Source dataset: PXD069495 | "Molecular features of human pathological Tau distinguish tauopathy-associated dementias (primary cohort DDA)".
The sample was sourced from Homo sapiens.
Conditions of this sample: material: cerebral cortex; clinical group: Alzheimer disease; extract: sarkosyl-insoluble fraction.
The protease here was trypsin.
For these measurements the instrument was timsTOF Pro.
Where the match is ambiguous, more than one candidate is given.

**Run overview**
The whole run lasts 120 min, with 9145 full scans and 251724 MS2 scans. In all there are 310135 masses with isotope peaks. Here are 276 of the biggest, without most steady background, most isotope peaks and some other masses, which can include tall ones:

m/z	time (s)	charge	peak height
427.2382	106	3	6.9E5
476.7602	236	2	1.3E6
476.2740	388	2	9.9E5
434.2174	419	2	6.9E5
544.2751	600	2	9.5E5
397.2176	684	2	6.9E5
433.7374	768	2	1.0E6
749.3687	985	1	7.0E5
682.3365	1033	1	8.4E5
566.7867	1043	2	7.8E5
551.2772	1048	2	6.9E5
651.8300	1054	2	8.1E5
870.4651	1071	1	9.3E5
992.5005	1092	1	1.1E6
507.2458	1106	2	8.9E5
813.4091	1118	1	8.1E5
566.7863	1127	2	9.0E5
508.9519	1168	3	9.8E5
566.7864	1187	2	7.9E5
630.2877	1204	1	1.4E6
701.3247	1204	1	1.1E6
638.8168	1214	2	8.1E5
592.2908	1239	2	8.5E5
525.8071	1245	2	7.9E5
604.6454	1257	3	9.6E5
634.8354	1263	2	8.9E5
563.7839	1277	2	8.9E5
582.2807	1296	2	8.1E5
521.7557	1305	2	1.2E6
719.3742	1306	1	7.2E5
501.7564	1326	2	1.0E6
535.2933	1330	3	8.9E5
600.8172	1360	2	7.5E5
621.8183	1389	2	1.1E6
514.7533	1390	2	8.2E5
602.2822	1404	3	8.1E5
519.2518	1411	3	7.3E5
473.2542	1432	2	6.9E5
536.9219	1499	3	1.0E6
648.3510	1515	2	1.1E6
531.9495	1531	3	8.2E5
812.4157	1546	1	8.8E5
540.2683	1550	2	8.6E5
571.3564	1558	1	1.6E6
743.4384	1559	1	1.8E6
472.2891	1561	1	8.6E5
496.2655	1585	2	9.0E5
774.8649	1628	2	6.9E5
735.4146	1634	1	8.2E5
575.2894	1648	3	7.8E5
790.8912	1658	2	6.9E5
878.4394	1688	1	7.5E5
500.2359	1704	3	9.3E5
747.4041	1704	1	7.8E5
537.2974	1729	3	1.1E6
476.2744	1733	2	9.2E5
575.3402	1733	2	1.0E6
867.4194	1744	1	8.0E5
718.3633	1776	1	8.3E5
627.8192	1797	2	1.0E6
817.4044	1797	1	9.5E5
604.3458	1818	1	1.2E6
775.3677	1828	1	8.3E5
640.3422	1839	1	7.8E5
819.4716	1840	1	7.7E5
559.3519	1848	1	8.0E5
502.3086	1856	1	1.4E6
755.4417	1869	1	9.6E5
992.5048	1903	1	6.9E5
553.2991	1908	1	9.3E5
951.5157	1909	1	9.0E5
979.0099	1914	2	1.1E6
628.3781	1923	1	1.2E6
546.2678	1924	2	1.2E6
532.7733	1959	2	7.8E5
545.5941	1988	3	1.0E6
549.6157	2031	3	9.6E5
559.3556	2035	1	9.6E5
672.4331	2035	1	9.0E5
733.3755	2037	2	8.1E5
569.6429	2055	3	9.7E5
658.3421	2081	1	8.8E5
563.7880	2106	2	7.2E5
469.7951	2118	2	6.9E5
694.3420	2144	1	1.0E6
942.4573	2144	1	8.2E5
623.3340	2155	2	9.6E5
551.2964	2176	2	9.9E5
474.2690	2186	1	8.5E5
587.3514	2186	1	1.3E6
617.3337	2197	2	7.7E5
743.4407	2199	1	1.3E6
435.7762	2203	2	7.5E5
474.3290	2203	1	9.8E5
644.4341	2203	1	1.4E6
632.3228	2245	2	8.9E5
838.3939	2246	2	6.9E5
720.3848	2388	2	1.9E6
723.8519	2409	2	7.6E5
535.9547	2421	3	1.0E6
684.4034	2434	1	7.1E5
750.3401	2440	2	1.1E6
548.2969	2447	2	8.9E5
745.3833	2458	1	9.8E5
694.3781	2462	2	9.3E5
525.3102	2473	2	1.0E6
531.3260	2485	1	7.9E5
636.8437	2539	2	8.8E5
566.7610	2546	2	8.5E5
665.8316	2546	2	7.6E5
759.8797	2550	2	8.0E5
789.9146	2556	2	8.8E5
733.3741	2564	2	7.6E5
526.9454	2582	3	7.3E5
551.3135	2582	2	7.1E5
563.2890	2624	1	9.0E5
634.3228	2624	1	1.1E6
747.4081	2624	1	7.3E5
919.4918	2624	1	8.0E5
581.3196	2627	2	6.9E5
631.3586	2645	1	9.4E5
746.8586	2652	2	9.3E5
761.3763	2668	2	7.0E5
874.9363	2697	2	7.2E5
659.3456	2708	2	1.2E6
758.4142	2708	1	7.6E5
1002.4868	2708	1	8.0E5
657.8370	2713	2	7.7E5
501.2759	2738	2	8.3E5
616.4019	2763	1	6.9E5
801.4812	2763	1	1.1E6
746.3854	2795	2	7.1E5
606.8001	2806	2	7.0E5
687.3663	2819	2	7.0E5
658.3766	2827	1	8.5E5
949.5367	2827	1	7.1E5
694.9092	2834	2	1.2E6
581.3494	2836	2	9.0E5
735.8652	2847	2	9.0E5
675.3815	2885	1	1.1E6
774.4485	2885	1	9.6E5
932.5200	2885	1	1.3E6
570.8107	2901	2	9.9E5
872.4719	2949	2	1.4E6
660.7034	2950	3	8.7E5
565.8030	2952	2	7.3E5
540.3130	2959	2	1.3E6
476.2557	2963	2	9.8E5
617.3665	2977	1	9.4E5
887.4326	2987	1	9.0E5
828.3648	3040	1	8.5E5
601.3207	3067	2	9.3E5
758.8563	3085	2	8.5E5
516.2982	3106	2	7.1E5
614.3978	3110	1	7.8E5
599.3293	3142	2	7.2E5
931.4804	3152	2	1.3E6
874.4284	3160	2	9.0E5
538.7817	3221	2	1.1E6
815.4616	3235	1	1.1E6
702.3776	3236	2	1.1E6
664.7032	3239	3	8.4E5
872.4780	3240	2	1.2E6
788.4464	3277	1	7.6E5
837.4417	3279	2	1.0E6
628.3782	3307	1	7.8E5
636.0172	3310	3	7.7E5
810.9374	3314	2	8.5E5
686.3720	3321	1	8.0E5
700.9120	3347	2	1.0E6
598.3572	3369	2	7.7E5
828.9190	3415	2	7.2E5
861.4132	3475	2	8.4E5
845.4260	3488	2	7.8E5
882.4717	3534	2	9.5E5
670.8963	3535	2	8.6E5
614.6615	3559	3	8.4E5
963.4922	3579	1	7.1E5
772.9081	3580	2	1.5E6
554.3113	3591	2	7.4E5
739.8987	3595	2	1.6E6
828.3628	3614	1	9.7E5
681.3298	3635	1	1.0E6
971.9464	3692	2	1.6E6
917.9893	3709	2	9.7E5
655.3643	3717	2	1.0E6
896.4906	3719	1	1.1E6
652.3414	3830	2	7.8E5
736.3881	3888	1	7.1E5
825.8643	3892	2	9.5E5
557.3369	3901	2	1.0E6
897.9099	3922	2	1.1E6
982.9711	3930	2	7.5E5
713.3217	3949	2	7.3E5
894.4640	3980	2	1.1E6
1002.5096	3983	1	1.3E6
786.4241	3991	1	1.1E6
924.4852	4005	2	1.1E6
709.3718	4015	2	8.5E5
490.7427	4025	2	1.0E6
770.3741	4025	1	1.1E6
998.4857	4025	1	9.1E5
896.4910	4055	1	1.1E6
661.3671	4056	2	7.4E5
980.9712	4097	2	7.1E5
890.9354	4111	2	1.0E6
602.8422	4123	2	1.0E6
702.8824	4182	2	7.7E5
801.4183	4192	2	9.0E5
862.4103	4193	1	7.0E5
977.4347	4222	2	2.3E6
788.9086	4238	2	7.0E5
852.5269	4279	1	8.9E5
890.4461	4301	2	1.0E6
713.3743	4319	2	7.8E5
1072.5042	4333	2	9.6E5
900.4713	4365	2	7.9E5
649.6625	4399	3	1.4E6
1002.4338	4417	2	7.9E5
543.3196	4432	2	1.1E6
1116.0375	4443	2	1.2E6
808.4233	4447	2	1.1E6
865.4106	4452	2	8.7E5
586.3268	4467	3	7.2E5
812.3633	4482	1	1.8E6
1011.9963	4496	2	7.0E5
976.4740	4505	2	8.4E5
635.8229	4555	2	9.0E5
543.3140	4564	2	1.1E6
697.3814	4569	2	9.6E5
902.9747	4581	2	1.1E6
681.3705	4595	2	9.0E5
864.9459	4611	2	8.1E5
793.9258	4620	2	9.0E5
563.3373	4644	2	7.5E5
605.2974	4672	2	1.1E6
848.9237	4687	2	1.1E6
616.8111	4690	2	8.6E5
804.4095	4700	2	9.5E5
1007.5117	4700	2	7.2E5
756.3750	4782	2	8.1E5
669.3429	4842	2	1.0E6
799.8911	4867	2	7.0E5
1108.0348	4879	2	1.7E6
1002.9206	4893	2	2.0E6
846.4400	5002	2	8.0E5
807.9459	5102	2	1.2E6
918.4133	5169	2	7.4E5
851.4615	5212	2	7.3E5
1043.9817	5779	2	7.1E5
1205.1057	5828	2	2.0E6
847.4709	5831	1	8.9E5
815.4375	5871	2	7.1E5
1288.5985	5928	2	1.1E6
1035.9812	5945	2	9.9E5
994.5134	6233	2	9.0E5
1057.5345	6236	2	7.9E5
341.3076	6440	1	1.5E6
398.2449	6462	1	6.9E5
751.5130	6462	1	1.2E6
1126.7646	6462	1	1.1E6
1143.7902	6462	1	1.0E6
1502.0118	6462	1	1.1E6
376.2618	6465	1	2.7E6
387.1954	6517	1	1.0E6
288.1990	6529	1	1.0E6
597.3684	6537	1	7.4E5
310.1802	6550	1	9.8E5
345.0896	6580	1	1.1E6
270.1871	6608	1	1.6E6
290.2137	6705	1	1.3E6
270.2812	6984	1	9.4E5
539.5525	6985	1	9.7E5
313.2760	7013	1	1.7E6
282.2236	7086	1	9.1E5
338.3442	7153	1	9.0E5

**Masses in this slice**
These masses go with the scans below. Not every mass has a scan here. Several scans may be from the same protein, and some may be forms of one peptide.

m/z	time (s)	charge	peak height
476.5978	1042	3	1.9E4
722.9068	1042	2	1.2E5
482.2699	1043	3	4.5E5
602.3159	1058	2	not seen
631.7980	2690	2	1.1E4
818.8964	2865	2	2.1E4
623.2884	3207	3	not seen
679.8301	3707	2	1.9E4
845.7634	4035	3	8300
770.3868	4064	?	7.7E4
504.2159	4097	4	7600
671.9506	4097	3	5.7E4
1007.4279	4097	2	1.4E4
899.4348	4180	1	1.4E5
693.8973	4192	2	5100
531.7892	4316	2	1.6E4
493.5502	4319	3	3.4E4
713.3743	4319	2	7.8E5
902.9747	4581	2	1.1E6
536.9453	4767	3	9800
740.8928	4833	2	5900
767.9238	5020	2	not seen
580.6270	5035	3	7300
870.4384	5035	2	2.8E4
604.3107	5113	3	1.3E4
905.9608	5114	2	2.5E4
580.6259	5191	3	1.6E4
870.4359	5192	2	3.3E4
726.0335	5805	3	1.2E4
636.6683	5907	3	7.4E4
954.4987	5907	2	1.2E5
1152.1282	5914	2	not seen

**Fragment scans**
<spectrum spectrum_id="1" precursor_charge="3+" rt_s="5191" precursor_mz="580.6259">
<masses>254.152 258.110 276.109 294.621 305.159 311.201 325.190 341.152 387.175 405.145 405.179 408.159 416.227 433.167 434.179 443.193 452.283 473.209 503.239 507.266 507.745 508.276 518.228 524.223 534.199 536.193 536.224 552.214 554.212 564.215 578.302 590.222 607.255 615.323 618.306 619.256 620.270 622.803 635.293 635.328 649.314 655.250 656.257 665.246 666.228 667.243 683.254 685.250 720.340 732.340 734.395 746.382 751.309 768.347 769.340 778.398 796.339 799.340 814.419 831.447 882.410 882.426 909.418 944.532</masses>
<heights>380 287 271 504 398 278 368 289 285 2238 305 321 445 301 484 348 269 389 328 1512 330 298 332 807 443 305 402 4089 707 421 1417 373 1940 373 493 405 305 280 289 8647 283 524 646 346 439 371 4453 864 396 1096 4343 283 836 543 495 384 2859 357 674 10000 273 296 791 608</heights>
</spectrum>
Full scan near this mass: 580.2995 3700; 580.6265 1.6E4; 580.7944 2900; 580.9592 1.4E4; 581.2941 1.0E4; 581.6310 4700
Peptide call: M[Oxidation]QEFMILPVGAANFR
Reliability: near certain
Peak identities: internal PVG 254.152; internal QE 258.110; y2-NH3 305.159; internal PVGA 325.190; b3 405.145; internal QEF 405.179; internal EFM 408.159; y8++ 416.227; y4 507.266; b4-H2O 534.199; b4 552.214; y5 578.302; y6-NH3 618.306; b5-CH4SO 619.256; y6 635.328; b5-H2O 665.246; b5-NH3 666.228; b5 683.254; b6-CH4SO 732.340; y7 734.395; a6 768.347; b6 796.339; y8-NH3 814.419; y8 831.447; b7 909.418; y9 944.532

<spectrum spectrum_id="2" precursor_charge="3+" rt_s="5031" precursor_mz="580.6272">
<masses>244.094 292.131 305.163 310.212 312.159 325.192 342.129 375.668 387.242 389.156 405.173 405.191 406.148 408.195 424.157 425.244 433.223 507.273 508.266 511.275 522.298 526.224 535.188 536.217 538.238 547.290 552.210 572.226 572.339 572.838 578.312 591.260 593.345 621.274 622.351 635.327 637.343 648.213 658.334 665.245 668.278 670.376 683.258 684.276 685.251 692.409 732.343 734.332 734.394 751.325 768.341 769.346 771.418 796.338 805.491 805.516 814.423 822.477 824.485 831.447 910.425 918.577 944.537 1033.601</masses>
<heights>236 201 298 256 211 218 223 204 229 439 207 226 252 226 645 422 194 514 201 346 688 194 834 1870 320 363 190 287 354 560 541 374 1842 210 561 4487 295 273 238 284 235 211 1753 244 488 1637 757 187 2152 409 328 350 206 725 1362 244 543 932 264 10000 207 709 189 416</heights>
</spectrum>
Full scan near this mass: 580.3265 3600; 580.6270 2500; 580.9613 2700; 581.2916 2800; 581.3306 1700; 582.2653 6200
The same precursor as scan 1, but 3 min earlier. A modification may sit on another residue here, which would move the fragments between the two sites. Recurring here: scan 1's b5, b6, y4, y5, y6, y7, y8 and y9.
Peptide call: MQEFM[Oxidation]ILPVGAANFR
Reliability: very likely
Could also be: M[Oxidation]QEFMILPVGAANFR [long shot]
Peak identities under the best match: y2-NH3 305.163; internal LPV 310.212; b3 389.156; internal EFM[Oxidation]-H2O 406.148; internal FM[Oxidation]I 408.195; internal EFM[Oxidation] 424.157; y4 507.273; b4 536.217; y5 578.312; y6 635.327; b5-H2O 665.245; b5 683.258; b6-CH4SO 732.343; y7 734.394; a6 768.341; b6 796.338; y8-NH3 814.423; y8 831.447; y9 944.537

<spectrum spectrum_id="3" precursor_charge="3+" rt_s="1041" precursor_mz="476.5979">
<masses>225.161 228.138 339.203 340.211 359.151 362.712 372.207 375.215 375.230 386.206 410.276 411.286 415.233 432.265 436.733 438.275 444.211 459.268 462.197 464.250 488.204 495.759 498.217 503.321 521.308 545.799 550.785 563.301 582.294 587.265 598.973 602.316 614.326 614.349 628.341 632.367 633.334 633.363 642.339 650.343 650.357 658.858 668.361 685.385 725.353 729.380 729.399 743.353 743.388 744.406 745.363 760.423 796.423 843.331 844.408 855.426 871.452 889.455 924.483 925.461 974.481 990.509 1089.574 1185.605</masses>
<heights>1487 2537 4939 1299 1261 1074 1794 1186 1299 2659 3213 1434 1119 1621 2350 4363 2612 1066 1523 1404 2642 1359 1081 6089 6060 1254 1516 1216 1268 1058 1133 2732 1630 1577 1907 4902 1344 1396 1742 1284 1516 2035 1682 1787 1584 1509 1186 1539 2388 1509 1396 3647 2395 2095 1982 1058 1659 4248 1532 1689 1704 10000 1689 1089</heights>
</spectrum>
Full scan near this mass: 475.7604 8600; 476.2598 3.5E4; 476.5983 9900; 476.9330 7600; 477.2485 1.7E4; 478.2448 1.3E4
Peptide call: no reliable match

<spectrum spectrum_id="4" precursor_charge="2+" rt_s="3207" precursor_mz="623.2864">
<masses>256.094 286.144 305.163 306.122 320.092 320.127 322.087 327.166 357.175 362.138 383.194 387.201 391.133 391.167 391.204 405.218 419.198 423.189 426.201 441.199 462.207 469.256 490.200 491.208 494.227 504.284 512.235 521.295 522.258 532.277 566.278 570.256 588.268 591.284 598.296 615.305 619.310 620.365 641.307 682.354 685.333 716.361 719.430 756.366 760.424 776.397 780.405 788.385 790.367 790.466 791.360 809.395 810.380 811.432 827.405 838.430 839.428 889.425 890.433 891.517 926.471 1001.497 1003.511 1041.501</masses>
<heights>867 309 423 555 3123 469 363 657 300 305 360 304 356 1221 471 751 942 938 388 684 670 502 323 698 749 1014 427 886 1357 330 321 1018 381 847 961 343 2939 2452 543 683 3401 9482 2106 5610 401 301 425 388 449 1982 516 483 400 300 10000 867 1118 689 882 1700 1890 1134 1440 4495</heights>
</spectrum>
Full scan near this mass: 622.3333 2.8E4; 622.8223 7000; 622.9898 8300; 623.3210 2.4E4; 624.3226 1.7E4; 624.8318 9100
Peptide call: GM[Oxidation]DVAASEFFR
Reliability: near certain
Peak identities: b3-CH4SO 256.094; y2-NH3 305.163; b3 320.092; internal DVAA 357.175; internal M[Oxidation]DV 362.138; b5-CH4SO 426.201; y3 469.256; b5 490.200; parent-CH4SO++ 591.284; y4 598.296; y5 685.333; y6 756.366; y7-H2O 809.395; y7-NH3 810.380; y7 827.405; y8 926.471; y9 1041.501

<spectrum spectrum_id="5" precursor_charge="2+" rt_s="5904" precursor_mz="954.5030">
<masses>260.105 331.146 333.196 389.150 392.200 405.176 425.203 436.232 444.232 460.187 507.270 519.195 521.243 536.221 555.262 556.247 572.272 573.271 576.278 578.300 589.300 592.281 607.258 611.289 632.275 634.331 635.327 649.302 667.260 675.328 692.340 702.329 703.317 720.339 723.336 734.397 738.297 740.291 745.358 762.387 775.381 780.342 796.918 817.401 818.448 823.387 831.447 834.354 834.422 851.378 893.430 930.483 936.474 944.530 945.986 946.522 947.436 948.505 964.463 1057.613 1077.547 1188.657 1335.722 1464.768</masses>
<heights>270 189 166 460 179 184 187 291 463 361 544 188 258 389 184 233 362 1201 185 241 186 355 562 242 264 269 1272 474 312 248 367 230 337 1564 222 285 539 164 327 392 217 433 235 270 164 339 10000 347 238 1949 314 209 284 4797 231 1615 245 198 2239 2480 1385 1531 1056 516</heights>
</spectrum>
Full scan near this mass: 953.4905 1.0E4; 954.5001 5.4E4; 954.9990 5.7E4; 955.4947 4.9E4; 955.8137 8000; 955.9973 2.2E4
Relative to scan 2, this peptide measures about 168.13 Da heavier. The peaks in common include that scan's y4, y5, y6, y7, y8 and y9. Shifted by that mass: scan 2's b5 to 851.378 (b7 here), b6 to 964.463 (b8 here).
Peptide call: LAMQEFMILPVGAANFR
Reliability: near certain
Peak identities: internal MQ 260.105; internal AMQ 331.146; internal MQE 389.150; internal FMI 392.200; internal QEF 405.176; y3 436.232; b4 444.232; internal AMQE 460.187; y4 507.270; internal EFMI 521.243; internal MQEF 536.221; b5-H2O 555.262; b5-NH3 556.247; b5 573.271; y5 578.300; y6 635.327; a6 692.340; b6-H2O 702.329; b6-NH3 703.317; b6 720.339; y7 734.397; y14++ 796.918; a7 823.387; y8 831.447; b7-NH3 834.354; b7 851.378; a8 936.474; y9 944.530; parent-NH3++ 945.986; b8-NH3 947.436; b8 964.463; y10 1057.613; b9 1077.547; y11 1188.657; y12 1335.722; y13 1464.768

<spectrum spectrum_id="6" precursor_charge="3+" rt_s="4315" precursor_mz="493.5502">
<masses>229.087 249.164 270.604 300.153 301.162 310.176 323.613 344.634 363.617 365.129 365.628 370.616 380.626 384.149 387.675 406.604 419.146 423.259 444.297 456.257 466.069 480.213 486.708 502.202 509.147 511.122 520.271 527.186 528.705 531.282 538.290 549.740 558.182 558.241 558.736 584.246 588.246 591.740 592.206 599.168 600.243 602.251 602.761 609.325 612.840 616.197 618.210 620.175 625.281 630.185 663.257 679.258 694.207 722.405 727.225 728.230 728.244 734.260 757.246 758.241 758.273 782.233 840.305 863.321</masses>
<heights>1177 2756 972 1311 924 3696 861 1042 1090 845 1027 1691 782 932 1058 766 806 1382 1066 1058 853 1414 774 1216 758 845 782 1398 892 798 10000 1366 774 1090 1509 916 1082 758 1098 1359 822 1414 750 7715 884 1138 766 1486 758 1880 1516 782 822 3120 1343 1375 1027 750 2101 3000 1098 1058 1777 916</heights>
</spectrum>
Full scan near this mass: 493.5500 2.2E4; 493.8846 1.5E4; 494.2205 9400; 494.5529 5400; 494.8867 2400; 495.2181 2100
Peptide call: YISPDQLADLYK and an iron(III) ion in place of three protons (+52.911 Da), position not fixed by the fragments
Reliability: very likely
Peak identities: a2 249.164; y2 310.176; y3 423.259; y4-H2O 520.271; y4 538.290; y9++ 558.241; y5 609.325; y6 722.405; b6 757.246

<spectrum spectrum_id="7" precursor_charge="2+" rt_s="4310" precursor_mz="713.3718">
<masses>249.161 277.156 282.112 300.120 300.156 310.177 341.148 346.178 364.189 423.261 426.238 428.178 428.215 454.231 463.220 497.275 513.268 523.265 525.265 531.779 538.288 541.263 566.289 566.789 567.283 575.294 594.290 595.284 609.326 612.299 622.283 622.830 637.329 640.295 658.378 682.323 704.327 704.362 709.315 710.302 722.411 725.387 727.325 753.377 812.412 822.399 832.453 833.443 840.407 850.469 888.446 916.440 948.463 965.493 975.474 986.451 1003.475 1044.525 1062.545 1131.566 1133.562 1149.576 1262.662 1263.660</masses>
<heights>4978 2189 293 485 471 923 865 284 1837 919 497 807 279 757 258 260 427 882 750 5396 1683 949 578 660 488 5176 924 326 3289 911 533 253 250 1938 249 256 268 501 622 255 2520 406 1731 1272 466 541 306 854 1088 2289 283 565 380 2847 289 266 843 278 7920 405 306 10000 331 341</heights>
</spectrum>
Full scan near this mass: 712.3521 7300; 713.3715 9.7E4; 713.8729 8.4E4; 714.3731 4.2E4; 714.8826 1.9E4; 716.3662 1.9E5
Compared with scan 6, this peptide measures about 52.90 Da lighter. Recurring here: scan 6's y2, y3, y4, y5 and y6. Moved by the same mass, divided by the ion's charge: that scan's y9++ to 531.779.
Peptide call: YISPDQLADLYK
Reliability: near certain
Peak identities: a2 249.161; b2 277.156; internal SPD 300.120; internal LAD 300.156; y2 310.177; internal PDQ 341.148; b3-H2O 346.178; b3 364.189; y3 423.261; internal SPDQ 428.178; internal DQLA 428.215; internal PDQL 454.231; internal ADLY 463.220; y9-NH3++ 523.265; internal PDQLA 525.265; y9++ 531.779; y4 538.288; y10-H2O++ 566.289; y10-H2O++ 13C 566.789; y10++ 575.294; y5 609.326; y11-H2O++ 622.830; internal PDQLAD 640.295; b6 704.327; parent-H2O++ 704.362; y6 722.411; y7-H2O 832.453; y7-NH3 833.443; y7 850.469; b8 888.446; y8-NH3 948.463; y8 965.493; a9 975.474; b9-NH3 986.451; b9 1003.475; y9 1062.545; y10-H2O 1131.566; y10 1149.576; y11 1262.662; y11 13C 1263.660

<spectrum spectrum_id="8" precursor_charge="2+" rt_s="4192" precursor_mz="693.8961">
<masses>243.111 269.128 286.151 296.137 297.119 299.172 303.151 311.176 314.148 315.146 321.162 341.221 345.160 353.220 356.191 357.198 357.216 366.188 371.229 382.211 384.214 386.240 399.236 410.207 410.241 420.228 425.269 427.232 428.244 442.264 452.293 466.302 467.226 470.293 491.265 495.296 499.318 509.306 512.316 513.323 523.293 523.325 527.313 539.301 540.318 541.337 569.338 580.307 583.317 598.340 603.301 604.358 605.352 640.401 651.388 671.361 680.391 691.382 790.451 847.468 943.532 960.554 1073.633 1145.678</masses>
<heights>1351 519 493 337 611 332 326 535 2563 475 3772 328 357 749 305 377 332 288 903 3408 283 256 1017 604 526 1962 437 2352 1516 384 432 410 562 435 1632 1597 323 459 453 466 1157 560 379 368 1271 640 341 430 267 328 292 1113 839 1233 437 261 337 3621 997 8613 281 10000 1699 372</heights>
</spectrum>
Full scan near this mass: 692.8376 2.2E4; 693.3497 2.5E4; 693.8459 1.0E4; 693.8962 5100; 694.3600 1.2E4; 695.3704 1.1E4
Peptide call: GANAILGVSLAVC[Propionamide]K
Reliability: near certain
Peak identities: b3 243.111; a4 286.151; b4-H2O 296.137; b4-NH3 297.119; internal NAI 299.172; y2-H2O 303.151; b4 314.148; y2 321.162; internal AVC[Propionamide] 345.160; internal LGVS 357.216; internal VSLA 371.229; a5 399.236; b5-NH3 410.207; y3 420.228; b5 427.232; y4 491.265; b6-NH3 523.293; b6 540.318; b7-NH3 580.307; y5 604.358; y6 691.382; y7 790.451; y8 847.468; y9-NH3 943.532; y9 960.554; y10 1073.633

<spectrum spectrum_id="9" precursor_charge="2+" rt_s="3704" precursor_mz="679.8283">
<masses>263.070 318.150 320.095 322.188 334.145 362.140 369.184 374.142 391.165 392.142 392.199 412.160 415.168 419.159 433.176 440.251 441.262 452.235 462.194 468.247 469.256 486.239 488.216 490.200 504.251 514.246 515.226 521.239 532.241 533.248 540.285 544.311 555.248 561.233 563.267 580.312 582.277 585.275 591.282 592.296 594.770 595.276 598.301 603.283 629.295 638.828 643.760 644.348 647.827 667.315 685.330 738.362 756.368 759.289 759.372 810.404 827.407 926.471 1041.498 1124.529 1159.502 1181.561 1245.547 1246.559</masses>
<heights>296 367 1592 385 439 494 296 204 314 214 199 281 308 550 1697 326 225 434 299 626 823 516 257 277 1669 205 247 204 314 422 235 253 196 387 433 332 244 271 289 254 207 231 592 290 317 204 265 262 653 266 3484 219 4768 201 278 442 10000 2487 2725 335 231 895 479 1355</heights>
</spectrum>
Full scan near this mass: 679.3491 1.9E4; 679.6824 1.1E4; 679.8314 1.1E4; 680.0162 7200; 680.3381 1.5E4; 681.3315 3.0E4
Relative to scan 4, the neutral mass is about 113.08 Da heavier. Shared peaks include scan 4's y3, y4, y5, y6, y7, y8 and y9. Shifted by that mass: that scan's b3 to 433.176 (b4 here), b5 to 603.283 (b6 here).
Peptide call: IGM[Oxidation]DVAASEFFR
Reliability: near certain
Peak identities: internal M[Oxidation]D 263.070; b3 318.150; y2 322.188; internal M[Oxidation]DV 362.140; b4-H2O 415.168; internal GM[Oxidation]DV 419.159; b4 433.176; y3-NH3 452.235; b5-CH4SO 468.247; y3 469.256; a5 504.251; b5 532.241; b6-H2O 585.275; y10++ 594.770; y10++ 13C 595.276; y4 598.301; b6 603.283; parent-CH4SO++ 647.827; y5-H2O 667.315; y5 685.330; y6-H2O 738.362; y6 756.368; y7 827.407; y8 926.471; y9 1041.498; y11-CH4SO 1181.561; y11 1245.547

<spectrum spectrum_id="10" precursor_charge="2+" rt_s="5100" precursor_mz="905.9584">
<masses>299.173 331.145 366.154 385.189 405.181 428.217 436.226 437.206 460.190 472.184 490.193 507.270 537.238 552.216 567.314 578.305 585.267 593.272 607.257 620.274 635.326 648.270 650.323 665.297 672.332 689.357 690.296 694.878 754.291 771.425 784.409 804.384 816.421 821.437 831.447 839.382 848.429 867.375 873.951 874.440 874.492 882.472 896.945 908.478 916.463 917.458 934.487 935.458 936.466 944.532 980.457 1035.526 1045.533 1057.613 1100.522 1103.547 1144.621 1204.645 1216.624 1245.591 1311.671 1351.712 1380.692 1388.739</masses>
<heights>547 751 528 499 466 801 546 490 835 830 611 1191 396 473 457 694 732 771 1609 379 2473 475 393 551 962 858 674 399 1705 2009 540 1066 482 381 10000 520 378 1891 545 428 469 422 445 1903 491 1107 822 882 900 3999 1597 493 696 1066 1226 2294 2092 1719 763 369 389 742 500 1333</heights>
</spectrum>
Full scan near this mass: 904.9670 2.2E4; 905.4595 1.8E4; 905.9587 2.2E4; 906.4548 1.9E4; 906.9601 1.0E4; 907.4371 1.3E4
Against scan 2, the neutral mass is about 71.04 Da heavier. The peaks in common include scan 2's y4, y5, y6, y8 and y9. Moved by the same mass: that scan's b3 to 460.190 (b4 here), b4 to 607.257 (b5 here), b5 to 754.291 (b6 here), b6 to 867.375 (b7 here).
Peptide call: AMQEFM[Oxidation]ILPVGAANFR
Reliability: near certain
Peak identities: internal VGAA 299.173; b3 331.145; internal QEF 405.181; y3 436.226; b4 460.190; y4 507.270; internal EFM[Oxidation]I 537.238; internal QEFM[Oxidation] 552.216; y5 578.305; b5 607.257; y6 635.326; b6-CH4SO 690.296; b6 754.291; y8 831.447; a7 839.382; b7 867.375; parent-CH4SO++ 873.951; parent-H2O++ 896.945; b8-CH4SO 916.463; y9 944.532; b8 980.457; y10 1057.613; y11 1204.645; b13-CH4SO 1311.671; y12 1351.712

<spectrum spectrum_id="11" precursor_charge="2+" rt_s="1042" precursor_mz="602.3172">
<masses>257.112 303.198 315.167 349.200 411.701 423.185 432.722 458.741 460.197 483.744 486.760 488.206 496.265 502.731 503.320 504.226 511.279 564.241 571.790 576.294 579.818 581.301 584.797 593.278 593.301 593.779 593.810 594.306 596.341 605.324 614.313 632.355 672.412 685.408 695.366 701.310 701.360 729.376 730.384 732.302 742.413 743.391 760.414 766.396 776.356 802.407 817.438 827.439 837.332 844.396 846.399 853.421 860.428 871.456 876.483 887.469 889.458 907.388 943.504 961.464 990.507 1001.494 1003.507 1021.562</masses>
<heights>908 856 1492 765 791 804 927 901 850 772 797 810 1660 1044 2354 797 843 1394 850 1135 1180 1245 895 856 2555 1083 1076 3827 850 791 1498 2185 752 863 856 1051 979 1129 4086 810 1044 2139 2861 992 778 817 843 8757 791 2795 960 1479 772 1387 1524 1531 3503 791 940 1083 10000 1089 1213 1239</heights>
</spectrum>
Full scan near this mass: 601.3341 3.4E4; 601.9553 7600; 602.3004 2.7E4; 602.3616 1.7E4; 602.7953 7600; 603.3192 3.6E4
Peptide call: NVTEQEKIDK
Reliability: near certain
Peak identities: b3 315.167; y8-H2O++ 486.760; y4 503.320; parent-H2O++ 593.301; parent-NH3++ 593.810; y5 632.355; b6 701.310; y6-H2O 742.413; y6-NH3 743.391; y6 760.414; y7-H2O 871.456; y7 889.458; y8 990.507

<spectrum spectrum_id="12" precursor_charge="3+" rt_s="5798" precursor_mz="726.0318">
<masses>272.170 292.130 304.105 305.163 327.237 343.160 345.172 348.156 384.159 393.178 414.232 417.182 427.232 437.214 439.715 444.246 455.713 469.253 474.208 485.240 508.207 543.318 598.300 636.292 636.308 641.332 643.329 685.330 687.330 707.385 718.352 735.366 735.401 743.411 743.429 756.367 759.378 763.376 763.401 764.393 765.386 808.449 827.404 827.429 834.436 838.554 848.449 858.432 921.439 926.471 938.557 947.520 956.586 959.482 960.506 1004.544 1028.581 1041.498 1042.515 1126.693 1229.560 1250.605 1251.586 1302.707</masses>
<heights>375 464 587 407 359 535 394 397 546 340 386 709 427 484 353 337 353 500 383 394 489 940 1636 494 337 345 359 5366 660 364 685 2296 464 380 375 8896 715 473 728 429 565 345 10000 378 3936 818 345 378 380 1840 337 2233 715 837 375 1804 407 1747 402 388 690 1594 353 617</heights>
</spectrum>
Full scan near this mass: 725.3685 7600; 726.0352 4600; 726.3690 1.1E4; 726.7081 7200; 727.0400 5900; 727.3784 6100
Relative to scan 9, this peptide measures about 817.43 Da heavier. Shared peaks include scan 9's y3, y4, y5, y6, y7, y8 and y9. Shifted by that mass: scan 9's b4 to 1250.605 (b12 here).
Peptide call: AGYTDKVVIGMDVAASEFFR
Reliability: near certain
Peak identities: b3 292.130; y2-NH3 305.163; internal KVV 327.237; b4 393.178; internal IGMD 417.182; internal TDKV 444.246; y3 469.253; b5 508.207; y4 598.300; b6 636.292; y5 685.330; b7 735.366; y6 756.367; y7 827.404; b8 834.436; y8 926.471; b9 947.520; b10 1004.544; y9 1041.498; y11 1229.560; b12 1250.605

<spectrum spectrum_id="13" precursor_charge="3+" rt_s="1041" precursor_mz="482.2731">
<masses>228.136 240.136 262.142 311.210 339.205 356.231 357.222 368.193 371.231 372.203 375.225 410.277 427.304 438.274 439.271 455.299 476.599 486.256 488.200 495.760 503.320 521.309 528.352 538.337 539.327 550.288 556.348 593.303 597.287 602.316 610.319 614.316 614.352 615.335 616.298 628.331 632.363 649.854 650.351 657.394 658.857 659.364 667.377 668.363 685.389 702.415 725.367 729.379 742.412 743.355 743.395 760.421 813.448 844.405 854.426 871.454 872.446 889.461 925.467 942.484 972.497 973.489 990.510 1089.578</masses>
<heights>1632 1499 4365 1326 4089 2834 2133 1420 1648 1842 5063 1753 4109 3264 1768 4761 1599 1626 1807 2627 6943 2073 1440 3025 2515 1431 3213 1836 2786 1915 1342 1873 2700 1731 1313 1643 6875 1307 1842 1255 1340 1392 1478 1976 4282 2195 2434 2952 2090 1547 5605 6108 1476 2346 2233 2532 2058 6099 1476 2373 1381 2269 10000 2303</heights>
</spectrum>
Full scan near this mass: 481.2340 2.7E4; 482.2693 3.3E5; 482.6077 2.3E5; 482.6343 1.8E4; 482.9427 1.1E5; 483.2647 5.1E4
Against scan 11, this peptide measures about 241.18 Da heavier. The peaks in common include that scan's y4, y5, y6, y7 and y8. Moved by the same mass: that scan's b3 to 556.348 (b5 here), b6 to 942.484 (b8 here).
Peptide call: KLNVTEQEKIDK
Reliability: near certain
Peak identities: internal LN 228.136; y2 262.142; b3-NH3 339.205; b3 356.231; internal EKI 371.231; y6-NH3++ 372.203; y3 375.225; a4 427.304; b4-NH3 438.274; b4 455.299; parent-NH3+++ 476.599; internal EKID 486.256; internal TEQE 488.200; y8++ 495.760; y4 503.320; a5 528.352; b5-H2O 538.337; b5 556.348; y10++ 602.316; y5-H2O 614.352; y5-NH3 615.335; y5 632.363; b11++ 649.854; y11-NH3++ 650.351; a6 657.394; y11++ 658.857; y11++ 13C 659.364; b6-H2O 667.377; b6-NH3 668.363; b6 685.389; y6-H2O 742.412; y6-NH3 743.395; y6 760.421; b7 813.448; y7-H2O 871.454; y7-NH3 872.446; y7 889.461; b8-NH3 925.467; b8 942.484; y8-H2O 972.497; y8-NH3 973.489; y8 990.510; y9 1089.578

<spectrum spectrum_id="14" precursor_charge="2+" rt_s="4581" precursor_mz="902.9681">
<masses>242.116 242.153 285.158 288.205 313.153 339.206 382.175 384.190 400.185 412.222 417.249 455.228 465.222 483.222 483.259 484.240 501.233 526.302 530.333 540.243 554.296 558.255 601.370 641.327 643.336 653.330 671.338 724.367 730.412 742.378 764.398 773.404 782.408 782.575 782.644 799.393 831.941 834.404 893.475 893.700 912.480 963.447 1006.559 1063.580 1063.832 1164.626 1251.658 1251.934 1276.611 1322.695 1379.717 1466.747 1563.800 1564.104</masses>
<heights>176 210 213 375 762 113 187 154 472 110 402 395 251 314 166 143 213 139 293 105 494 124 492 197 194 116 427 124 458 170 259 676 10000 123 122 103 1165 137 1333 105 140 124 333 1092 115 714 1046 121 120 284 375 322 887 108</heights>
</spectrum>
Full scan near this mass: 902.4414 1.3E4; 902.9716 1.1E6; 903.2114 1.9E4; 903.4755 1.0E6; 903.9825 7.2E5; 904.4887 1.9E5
Peptide call: AAVPSGASTGIYEALELR
Reliability: very likely
Peak identities: internal PSG 242.116; b3 242.153; y2 288.205; internal PSGA 313.153; b4 339.206; internal PSGAS 400.185; y3 417.249; b6 483.259; internal PSGAST 501.233; a7 526.302; y4 530.333; b7 554.296; y5 601.370; b8 641.327; y12-NH3++ 653.330; b9-H2O 724.367; y6 730.412; b9 742.378; y15-H2O++ 773.404; y15++ 782.408; b10 799.393; y16++ 831.941; y7 893.475; b11 912.480; y8 1006.559; y9 1063.580; y10 1164.626; y11 1251.658; y12 1322.695; y13 1379.717; y14 1466.747; y15 1563.800

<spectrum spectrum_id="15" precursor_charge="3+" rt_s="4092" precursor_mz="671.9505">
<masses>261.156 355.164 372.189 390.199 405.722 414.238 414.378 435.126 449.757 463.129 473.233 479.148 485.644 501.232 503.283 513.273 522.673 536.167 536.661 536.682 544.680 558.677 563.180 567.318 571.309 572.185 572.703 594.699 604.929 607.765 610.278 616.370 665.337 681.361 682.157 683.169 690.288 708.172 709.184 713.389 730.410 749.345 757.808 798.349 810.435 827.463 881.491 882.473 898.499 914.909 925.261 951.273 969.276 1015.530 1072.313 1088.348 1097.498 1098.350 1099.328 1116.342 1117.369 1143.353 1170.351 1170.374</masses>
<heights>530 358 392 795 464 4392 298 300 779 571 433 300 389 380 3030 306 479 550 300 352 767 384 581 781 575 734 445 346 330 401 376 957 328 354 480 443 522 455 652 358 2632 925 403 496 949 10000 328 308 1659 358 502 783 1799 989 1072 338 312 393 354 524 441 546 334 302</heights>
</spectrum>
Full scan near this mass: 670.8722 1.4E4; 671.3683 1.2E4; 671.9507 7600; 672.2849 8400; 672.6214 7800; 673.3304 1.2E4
Peptide call: DATNVGDEGGFAPNILENK with an iron(III) ion in place of three protons (+52.911 Da); the site is not settled
Reliability: very likely
Peak identities: y2 261.156; y3-H2O 372.189; y3 390.199; y7-NH3++ 405.722; y7++ 414.238; y8++ 449.757; a5 473.233; b5 501.232; y4 503.283; internal PNILE 567.318; y11-H2O++ 571.309; y5 616.370; internal PNILEN 681.361; y6-NH3 713.389; y6 730.410; y7-NH3 810.435; y7 827.463; y8 898.499; b10-H2O 951.273; b10 969.276; a11 1088.348; b11-NH3 1099.328; b11 1116.342; b12-NH3 1170.351

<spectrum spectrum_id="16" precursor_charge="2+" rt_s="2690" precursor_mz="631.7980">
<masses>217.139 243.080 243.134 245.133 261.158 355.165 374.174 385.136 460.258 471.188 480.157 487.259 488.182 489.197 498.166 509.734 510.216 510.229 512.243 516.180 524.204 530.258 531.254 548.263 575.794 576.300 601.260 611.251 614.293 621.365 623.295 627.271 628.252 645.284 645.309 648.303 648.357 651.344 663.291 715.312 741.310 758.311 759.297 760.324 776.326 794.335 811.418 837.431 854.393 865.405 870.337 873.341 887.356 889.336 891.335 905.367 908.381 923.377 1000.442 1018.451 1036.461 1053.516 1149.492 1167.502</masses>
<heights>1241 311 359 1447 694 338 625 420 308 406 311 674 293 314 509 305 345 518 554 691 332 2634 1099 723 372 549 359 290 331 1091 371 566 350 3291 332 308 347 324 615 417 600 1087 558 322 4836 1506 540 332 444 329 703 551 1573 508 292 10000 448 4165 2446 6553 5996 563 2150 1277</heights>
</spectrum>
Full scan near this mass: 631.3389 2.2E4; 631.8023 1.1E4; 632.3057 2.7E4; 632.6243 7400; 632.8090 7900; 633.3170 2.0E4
Peptide call: none found

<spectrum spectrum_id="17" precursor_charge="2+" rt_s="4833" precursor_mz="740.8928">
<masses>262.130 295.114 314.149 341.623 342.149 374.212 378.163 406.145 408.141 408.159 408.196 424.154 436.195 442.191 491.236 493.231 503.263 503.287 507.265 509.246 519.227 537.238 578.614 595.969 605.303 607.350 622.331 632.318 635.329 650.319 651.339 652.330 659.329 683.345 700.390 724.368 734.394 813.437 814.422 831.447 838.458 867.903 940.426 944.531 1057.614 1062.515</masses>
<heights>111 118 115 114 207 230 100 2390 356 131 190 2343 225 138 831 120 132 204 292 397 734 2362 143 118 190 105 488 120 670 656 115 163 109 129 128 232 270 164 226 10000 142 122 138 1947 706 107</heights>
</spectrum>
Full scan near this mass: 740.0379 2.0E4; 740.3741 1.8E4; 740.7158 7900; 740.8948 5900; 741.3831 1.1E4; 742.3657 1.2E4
Against scan 1, the neutral mass is about 259.08 Da lighter. Shared peaks include scan 1's y4, y6, y7, y8 and y9. Moved by the same mass: that scan's b7 to 650.319 (b5 here).
Peptide call: EFM[Oxidation]ILPVGAANFR
Reliability: near certain
Peak identities: internal M[Oxidation]IL 374.212; b3-H2O 406.145; internal FM[Oxidation]I 408.196; b3 424.154; y4 507.265; a4 509.246; b4-H2O 519.227; b4 537.238; a5 622.331; y6 635.329; b5 650.319; y7 734.394; y8-NH3 814.422; y8 831.447; y9 944.531; y10 1057.614

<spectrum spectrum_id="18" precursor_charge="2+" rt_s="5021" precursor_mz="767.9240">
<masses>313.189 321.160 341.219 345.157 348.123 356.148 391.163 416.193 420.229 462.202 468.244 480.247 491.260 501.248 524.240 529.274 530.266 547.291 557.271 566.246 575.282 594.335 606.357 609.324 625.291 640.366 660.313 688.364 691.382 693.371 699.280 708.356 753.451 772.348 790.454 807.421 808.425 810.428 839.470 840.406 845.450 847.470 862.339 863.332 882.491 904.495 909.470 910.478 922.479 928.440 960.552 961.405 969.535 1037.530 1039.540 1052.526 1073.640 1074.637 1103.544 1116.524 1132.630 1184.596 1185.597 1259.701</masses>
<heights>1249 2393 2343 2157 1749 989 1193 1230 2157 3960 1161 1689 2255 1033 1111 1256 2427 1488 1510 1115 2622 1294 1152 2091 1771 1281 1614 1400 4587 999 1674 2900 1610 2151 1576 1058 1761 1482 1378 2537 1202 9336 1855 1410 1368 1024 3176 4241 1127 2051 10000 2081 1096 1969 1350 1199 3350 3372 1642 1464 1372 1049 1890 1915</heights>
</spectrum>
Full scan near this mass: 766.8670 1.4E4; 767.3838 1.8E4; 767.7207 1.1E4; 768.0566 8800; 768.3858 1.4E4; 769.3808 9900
Relative to scan 8, this peptide measures about 148.06 Da heavier. Shared peaks include scan 8's y2, y3, y4, y6, y7, y8, y9 and y10. Moved by the same mass: scan 8's b3 to 391.163 (b4 here), b4 to 462.202 (b5 here), b5 to 575.282 (b6 here), b6 to 688.364 (b7 here).
Peptide call: FGAN[Deamidated]AILGVSLAVC[Propionamide]K
Reliability: near certain
Peak identities: y2 321.160; internal AVC[Propionamide] 345.157; b4 391.163; y3 420.229; b5 462.202; y4 491.260; a6 547.291; b6-H2O 557.271; b6 575.282; b7 688.364; y6 691.382; y7 790.454; y8 847.470; y9 960.552; y10 1073.640; y10 13C 1074.637; y12 1259.701

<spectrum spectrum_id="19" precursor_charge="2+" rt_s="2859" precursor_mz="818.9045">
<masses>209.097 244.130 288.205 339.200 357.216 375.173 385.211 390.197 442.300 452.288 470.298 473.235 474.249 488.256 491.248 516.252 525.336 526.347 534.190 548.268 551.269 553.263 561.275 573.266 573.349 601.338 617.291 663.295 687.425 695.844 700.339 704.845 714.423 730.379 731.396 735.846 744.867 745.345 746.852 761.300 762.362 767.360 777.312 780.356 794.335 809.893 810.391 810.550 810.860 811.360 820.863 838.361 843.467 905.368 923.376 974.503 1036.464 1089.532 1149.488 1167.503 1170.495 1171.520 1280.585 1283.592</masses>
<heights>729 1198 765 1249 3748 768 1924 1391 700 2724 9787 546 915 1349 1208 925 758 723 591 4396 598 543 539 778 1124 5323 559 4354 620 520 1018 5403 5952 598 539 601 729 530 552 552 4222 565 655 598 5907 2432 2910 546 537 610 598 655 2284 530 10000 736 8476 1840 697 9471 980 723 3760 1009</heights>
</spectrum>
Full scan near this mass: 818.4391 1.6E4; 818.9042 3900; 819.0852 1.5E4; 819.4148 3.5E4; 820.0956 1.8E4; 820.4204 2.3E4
Peptide call: IDKLMIEMDGTENK
Reliability: near certain
Peak identities: y2-NH3 244.130; b3-H2O 339.200; b3 357.216; y3 390.197; a4 442.300; b4-H2O 452.288; b4 470.298; y4-H2O 473.235; internal DKLM 488.256; y4 491.248; y5 548.268; b5 601.338; y6 663.295; y12-H2O++ 695.844; y12++ 704.845; b6 714.423; y13++ 762.362; y7-NH3 777.312; y7 794.335; parent-H2O++ 809.893; parent-NH3++ 810.391; b7 843.467; y8-H2O 905.368; y8 923.376; b8 974.503; y9 1036.464; b9 1089.532; y10-H2O 1149.488; y10 1167.503; y11 1280.585

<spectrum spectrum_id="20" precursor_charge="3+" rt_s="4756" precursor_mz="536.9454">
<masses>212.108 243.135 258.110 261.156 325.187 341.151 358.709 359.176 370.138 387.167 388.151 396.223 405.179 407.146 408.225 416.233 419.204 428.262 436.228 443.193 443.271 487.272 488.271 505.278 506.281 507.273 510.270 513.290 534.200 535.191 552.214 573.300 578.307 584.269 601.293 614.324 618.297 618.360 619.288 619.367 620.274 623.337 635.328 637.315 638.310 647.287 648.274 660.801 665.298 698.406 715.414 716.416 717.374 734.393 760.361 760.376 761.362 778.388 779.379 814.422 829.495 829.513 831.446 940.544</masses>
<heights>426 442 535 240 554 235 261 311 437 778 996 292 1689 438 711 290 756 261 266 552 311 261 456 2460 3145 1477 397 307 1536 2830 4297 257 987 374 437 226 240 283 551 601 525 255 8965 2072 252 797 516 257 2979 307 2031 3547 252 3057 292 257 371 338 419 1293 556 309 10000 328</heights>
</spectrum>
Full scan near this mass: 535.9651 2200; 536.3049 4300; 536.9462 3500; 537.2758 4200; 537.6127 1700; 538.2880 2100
Relative to scan 17, this peptide measures about 128.04 Da heavier. Shared peaks include that scan's y4, y6, y7 and y8.
Peptide call: QEFM[Oxidation]ILPVGAANFR
Reliability: near certain
Peak identities: b2 258.110; internal PVGA 325.187; b3-H2O 387.167; b3-NH3 388.151; internal PVGAA 396.223; b3 405.179; y8++ 416.233; y3-NH3 419.204; y3 436.228; y4 507.273; internal PVGAAN 510.270; b4-H2O 534.200; b4-NH3 535.191; b4 552.214; y5 578.307; y6-NH3 618.297; y6 635.328; b5-H2O 647.287; b5-NH3 648.274; b5 665.298; y7-NH3 717.374; y7 734.393; b6-H2O 760.376; b6-NH3 761.362; b6 778.388; y8-NH3 814.422; y8 831.446

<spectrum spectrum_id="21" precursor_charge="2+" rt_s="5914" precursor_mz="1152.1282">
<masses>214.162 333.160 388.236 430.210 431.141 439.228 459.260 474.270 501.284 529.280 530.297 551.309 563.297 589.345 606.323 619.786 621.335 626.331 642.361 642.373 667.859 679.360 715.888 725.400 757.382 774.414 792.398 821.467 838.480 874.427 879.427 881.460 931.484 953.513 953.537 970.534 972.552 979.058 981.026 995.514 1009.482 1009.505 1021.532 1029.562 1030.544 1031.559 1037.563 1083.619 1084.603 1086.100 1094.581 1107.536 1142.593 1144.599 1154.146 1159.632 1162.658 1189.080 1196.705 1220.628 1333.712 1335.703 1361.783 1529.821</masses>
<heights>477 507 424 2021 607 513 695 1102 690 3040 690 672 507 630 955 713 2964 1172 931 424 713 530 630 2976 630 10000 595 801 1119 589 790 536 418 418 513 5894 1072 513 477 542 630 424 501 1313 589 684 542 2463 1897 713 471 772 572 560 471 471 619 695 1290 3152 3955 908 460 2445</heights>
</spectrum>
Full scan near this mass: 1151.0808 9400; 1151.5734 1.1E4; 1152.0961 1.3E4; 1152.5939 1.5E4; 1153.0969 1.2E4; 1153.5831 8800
Peptide call: HIADLAGNSEVILPVPAFNVIN
Reliability: near certain
Peak identities: internal PAFN 430.210; y4 459.260; internal FNVI 474.270; internal PAFNV 529.280; y5 606.323; b6 621.335; internal PVPAFN 626.331; internal PAFNVI 642.361; b14++ 715.888; y7-NH3 757.382; y7 774.414; b8 792.398; b9 879.427; y9-NH3 953.513; y9 970.534; b20++ 1029.562; y10 1083.619; b21++ 1086.100; b11 1107.536; y11 1196.705; b12 1220.628; b13 1333.712; b15 1529.821

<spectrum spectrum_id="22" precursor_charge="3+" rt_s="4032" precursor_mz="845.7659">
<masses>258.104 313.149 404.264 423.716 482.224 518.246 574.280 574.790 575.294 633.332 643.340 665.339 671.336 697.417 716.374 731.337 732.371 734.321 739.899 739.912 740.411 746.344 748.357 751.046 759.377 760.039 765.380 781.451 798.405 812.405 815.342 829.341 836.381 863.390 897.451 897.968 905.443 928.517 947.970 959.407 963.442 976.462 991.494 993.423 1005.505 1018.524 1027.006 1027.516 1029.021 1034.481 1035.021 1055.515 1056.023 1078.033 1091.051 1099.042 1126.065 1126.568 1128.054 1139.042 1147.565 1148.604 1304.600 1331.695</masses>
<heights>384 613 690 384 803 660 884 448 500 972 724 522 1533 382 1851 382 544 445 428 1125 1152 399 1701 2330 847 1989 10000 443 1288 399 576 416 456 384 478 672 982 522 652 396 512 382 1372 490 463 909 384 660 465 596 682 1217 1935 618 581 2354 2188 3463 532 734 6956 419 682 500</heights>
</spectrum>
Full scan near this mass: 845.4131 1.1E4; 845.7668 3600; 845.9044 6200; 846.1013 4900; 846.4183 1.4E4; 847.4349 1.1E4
Peptide call: AAVPSGASTGIYEALELR[Deamidated]DNDKTR
Reliability: very likely
Peak identities: internal PSGA 313.149; y3 404.264; y9++ 574.280; y5 633.332; y6-NH3 731.337; y6 748.357; y21+++ 765.380; y22+++ 798.405; y13++ 812.405; y15++ 897.451; y7 905.443; y16++ 947.970; y17++ 991.494; y8 1018.524; y18++ 1027.006; y18++ 13C 1027.516; y19++ 1055.515; y19++ 13C 1056.023; y20++ 1099.042; y21-NH3++ 1139.042; y9 1147.565; y11 1331.695

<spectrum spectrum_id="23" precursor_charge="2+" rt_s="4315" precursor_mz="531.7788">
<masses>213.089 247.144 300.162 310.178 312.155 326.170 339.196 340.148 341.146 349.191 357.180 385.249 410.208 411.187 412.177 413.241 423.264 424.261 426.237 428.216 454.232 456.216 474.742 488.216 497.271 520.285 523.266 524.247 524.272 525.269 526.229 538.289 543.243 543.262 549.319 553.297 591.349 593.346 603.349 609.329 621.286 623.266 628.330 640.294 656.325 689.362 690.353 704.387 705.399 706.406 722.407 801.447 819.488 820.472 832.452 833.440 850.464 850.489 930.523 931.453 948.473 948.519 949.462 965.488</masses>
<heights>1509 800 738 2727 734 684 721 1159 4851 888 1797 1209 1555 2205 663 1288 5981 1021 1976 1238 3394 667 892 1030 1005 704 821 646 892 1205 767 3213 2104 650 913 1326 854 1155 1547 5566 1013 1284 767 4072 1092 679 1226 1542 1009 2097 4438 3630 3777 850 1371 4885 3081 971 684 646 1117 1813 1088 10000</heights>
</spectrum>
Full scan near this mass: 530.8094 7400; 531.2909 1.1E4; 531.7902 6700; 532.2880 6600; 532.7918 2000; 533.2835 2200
Relative to scan 7, this peptide measures about 363.19 Da lighter. Shared peaks include scan 7's y2, y3, y4, y5, y6, y7 and y8. Shifted by that mass: that scan's b6 to 341.146 (b3 here), b8 to 525.269 (b5 here), b9 to 640.294 (b6 here).
Peptide call: PDQLADLYK
Reliability: near certain
Peak identities: b2 213.089; y2 310.178; b3 341.146; internal DQL 357.180; internal LADL 413.241; y3 423.264; a4 426.237; internal DQLA 428.216; b4 454.232; y8-NH3++ 474.742; a5 497.271; y4-H2O 520.285; parent-NH3++ 523.266; b5 525.269; y4 538.289; y5 609.329; b6-NH3 623.266; b6 640.294; y6-H2O 704.387; y6 722.407; y7-H2O 832.452; y7-NH3 833.440; y7 850.464; y8-NH3 948.473; y8 965.488

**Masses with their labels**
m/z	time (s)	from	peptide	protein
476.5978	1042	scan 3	no label	-
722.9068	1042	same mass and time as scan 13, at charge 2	KLNVTEQEKIDK	ENO1
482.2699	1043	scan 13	KLNVTEQEKIDK	ENO1
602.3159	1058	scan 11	NVTEQEKIDK	ENO1
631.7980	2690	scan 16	no label	-
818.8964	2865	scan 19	IDKLMIEMDGTENK	ENO1
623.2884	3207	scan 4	GM[Oxidation]DVAASEFFR	ENO1
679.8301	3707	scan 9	IGM[Oxidation]DVAASEFFR	ENO1
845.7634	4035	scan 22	AAVPSGASTGIYEALELR[Deamidated]DNDKTR	ENO1
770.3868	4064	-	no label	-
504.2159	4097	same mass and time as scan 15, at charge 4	DATNVGDEGGFAPNILENK with an iron(III) ion in place of three protons (+52.911 Da) (unlocalised)	ENO1
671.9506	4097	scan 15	DATNVGDEGGFAPNILENK plus an iron(III) ion in place of three protons (+52.911 Da), site not determined	ENO1
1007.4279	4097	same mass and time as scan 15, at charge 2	DATNVGDEGGFAPNILENK with an iron(III) ion in place of three protons (+52.911 Da) (unlocalised)	ENO1
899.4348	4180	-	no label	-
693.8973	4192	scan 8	GANAILGVSLAVC[Propionamide]K	ENO1 (or a close relative)
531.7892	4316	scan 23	PDQLADLYK	ENO1
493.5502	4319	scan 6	YISPDQLADLYK and an iron(III) ion in place of three protons (+52.911 Da), position not fixed by the fragments	ENO1
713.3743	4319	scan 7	YISPDQLADLYK	ENO1
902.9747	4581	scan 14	AAVPSGASTGIYEALELR	ENO1 (or a close relative)
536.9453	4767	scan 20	QEFM[Oxidation]ILPVGAANFR	ENO1
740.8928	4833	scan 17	EFM[Oxidation]ILPVGAANFR	ENO1
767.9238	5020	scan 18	FGAN[Deamidated]AILGVSLAVC[Propionamide]K	ENO1 (or a close relative)
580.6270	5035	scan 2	MQEFM[Oxidation]ILPVGAANFR (site uncertain)	ENO1
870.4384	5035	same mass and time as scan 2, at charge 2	MQEFM[Oxidation]ILPVGAANFR (site uncertain)	ENO1
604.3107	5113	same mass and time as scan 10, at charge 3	AMQEFM[Oxidation]ILPVGAANFR	ENO1
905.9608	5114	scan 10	AMQEFM[Oxidation]ILPVGAANFR	ENO1
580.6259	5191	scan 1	M[Oxidation]QEFMILPVGAANFR	ENO1
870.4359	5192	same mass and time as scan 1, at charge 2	M[Oxidation]QEFMILPVGAANFR	ENO1
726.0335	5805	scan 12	AGYTDKVVIGMDVAASEFFR	ENO1
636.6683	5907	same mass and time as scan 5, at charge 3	LAMQEFMILPVGAANFR	ENO1
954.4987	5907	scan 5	LAMQEFMILPVGAANFR	ENO1
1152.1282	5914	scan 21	HIADLAGNSEVILPVPAFNVIN	ENO1

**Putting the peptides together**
- Scans 1, 2, 4, 5, 6, 7, 8, 9, 10, 11, 12, 13, 14, 15, 17, 18, 19, 20, 21, 22 and 23: 19 peptides of Alpha-enolase (ENO1, P06733). These scans cover residues 33-56, 81-103, 106-120, 133-154, 163-179, 203-221, 234-253 and 270-281 of its 434 residues. 3 of the peptides could also come from a close relative.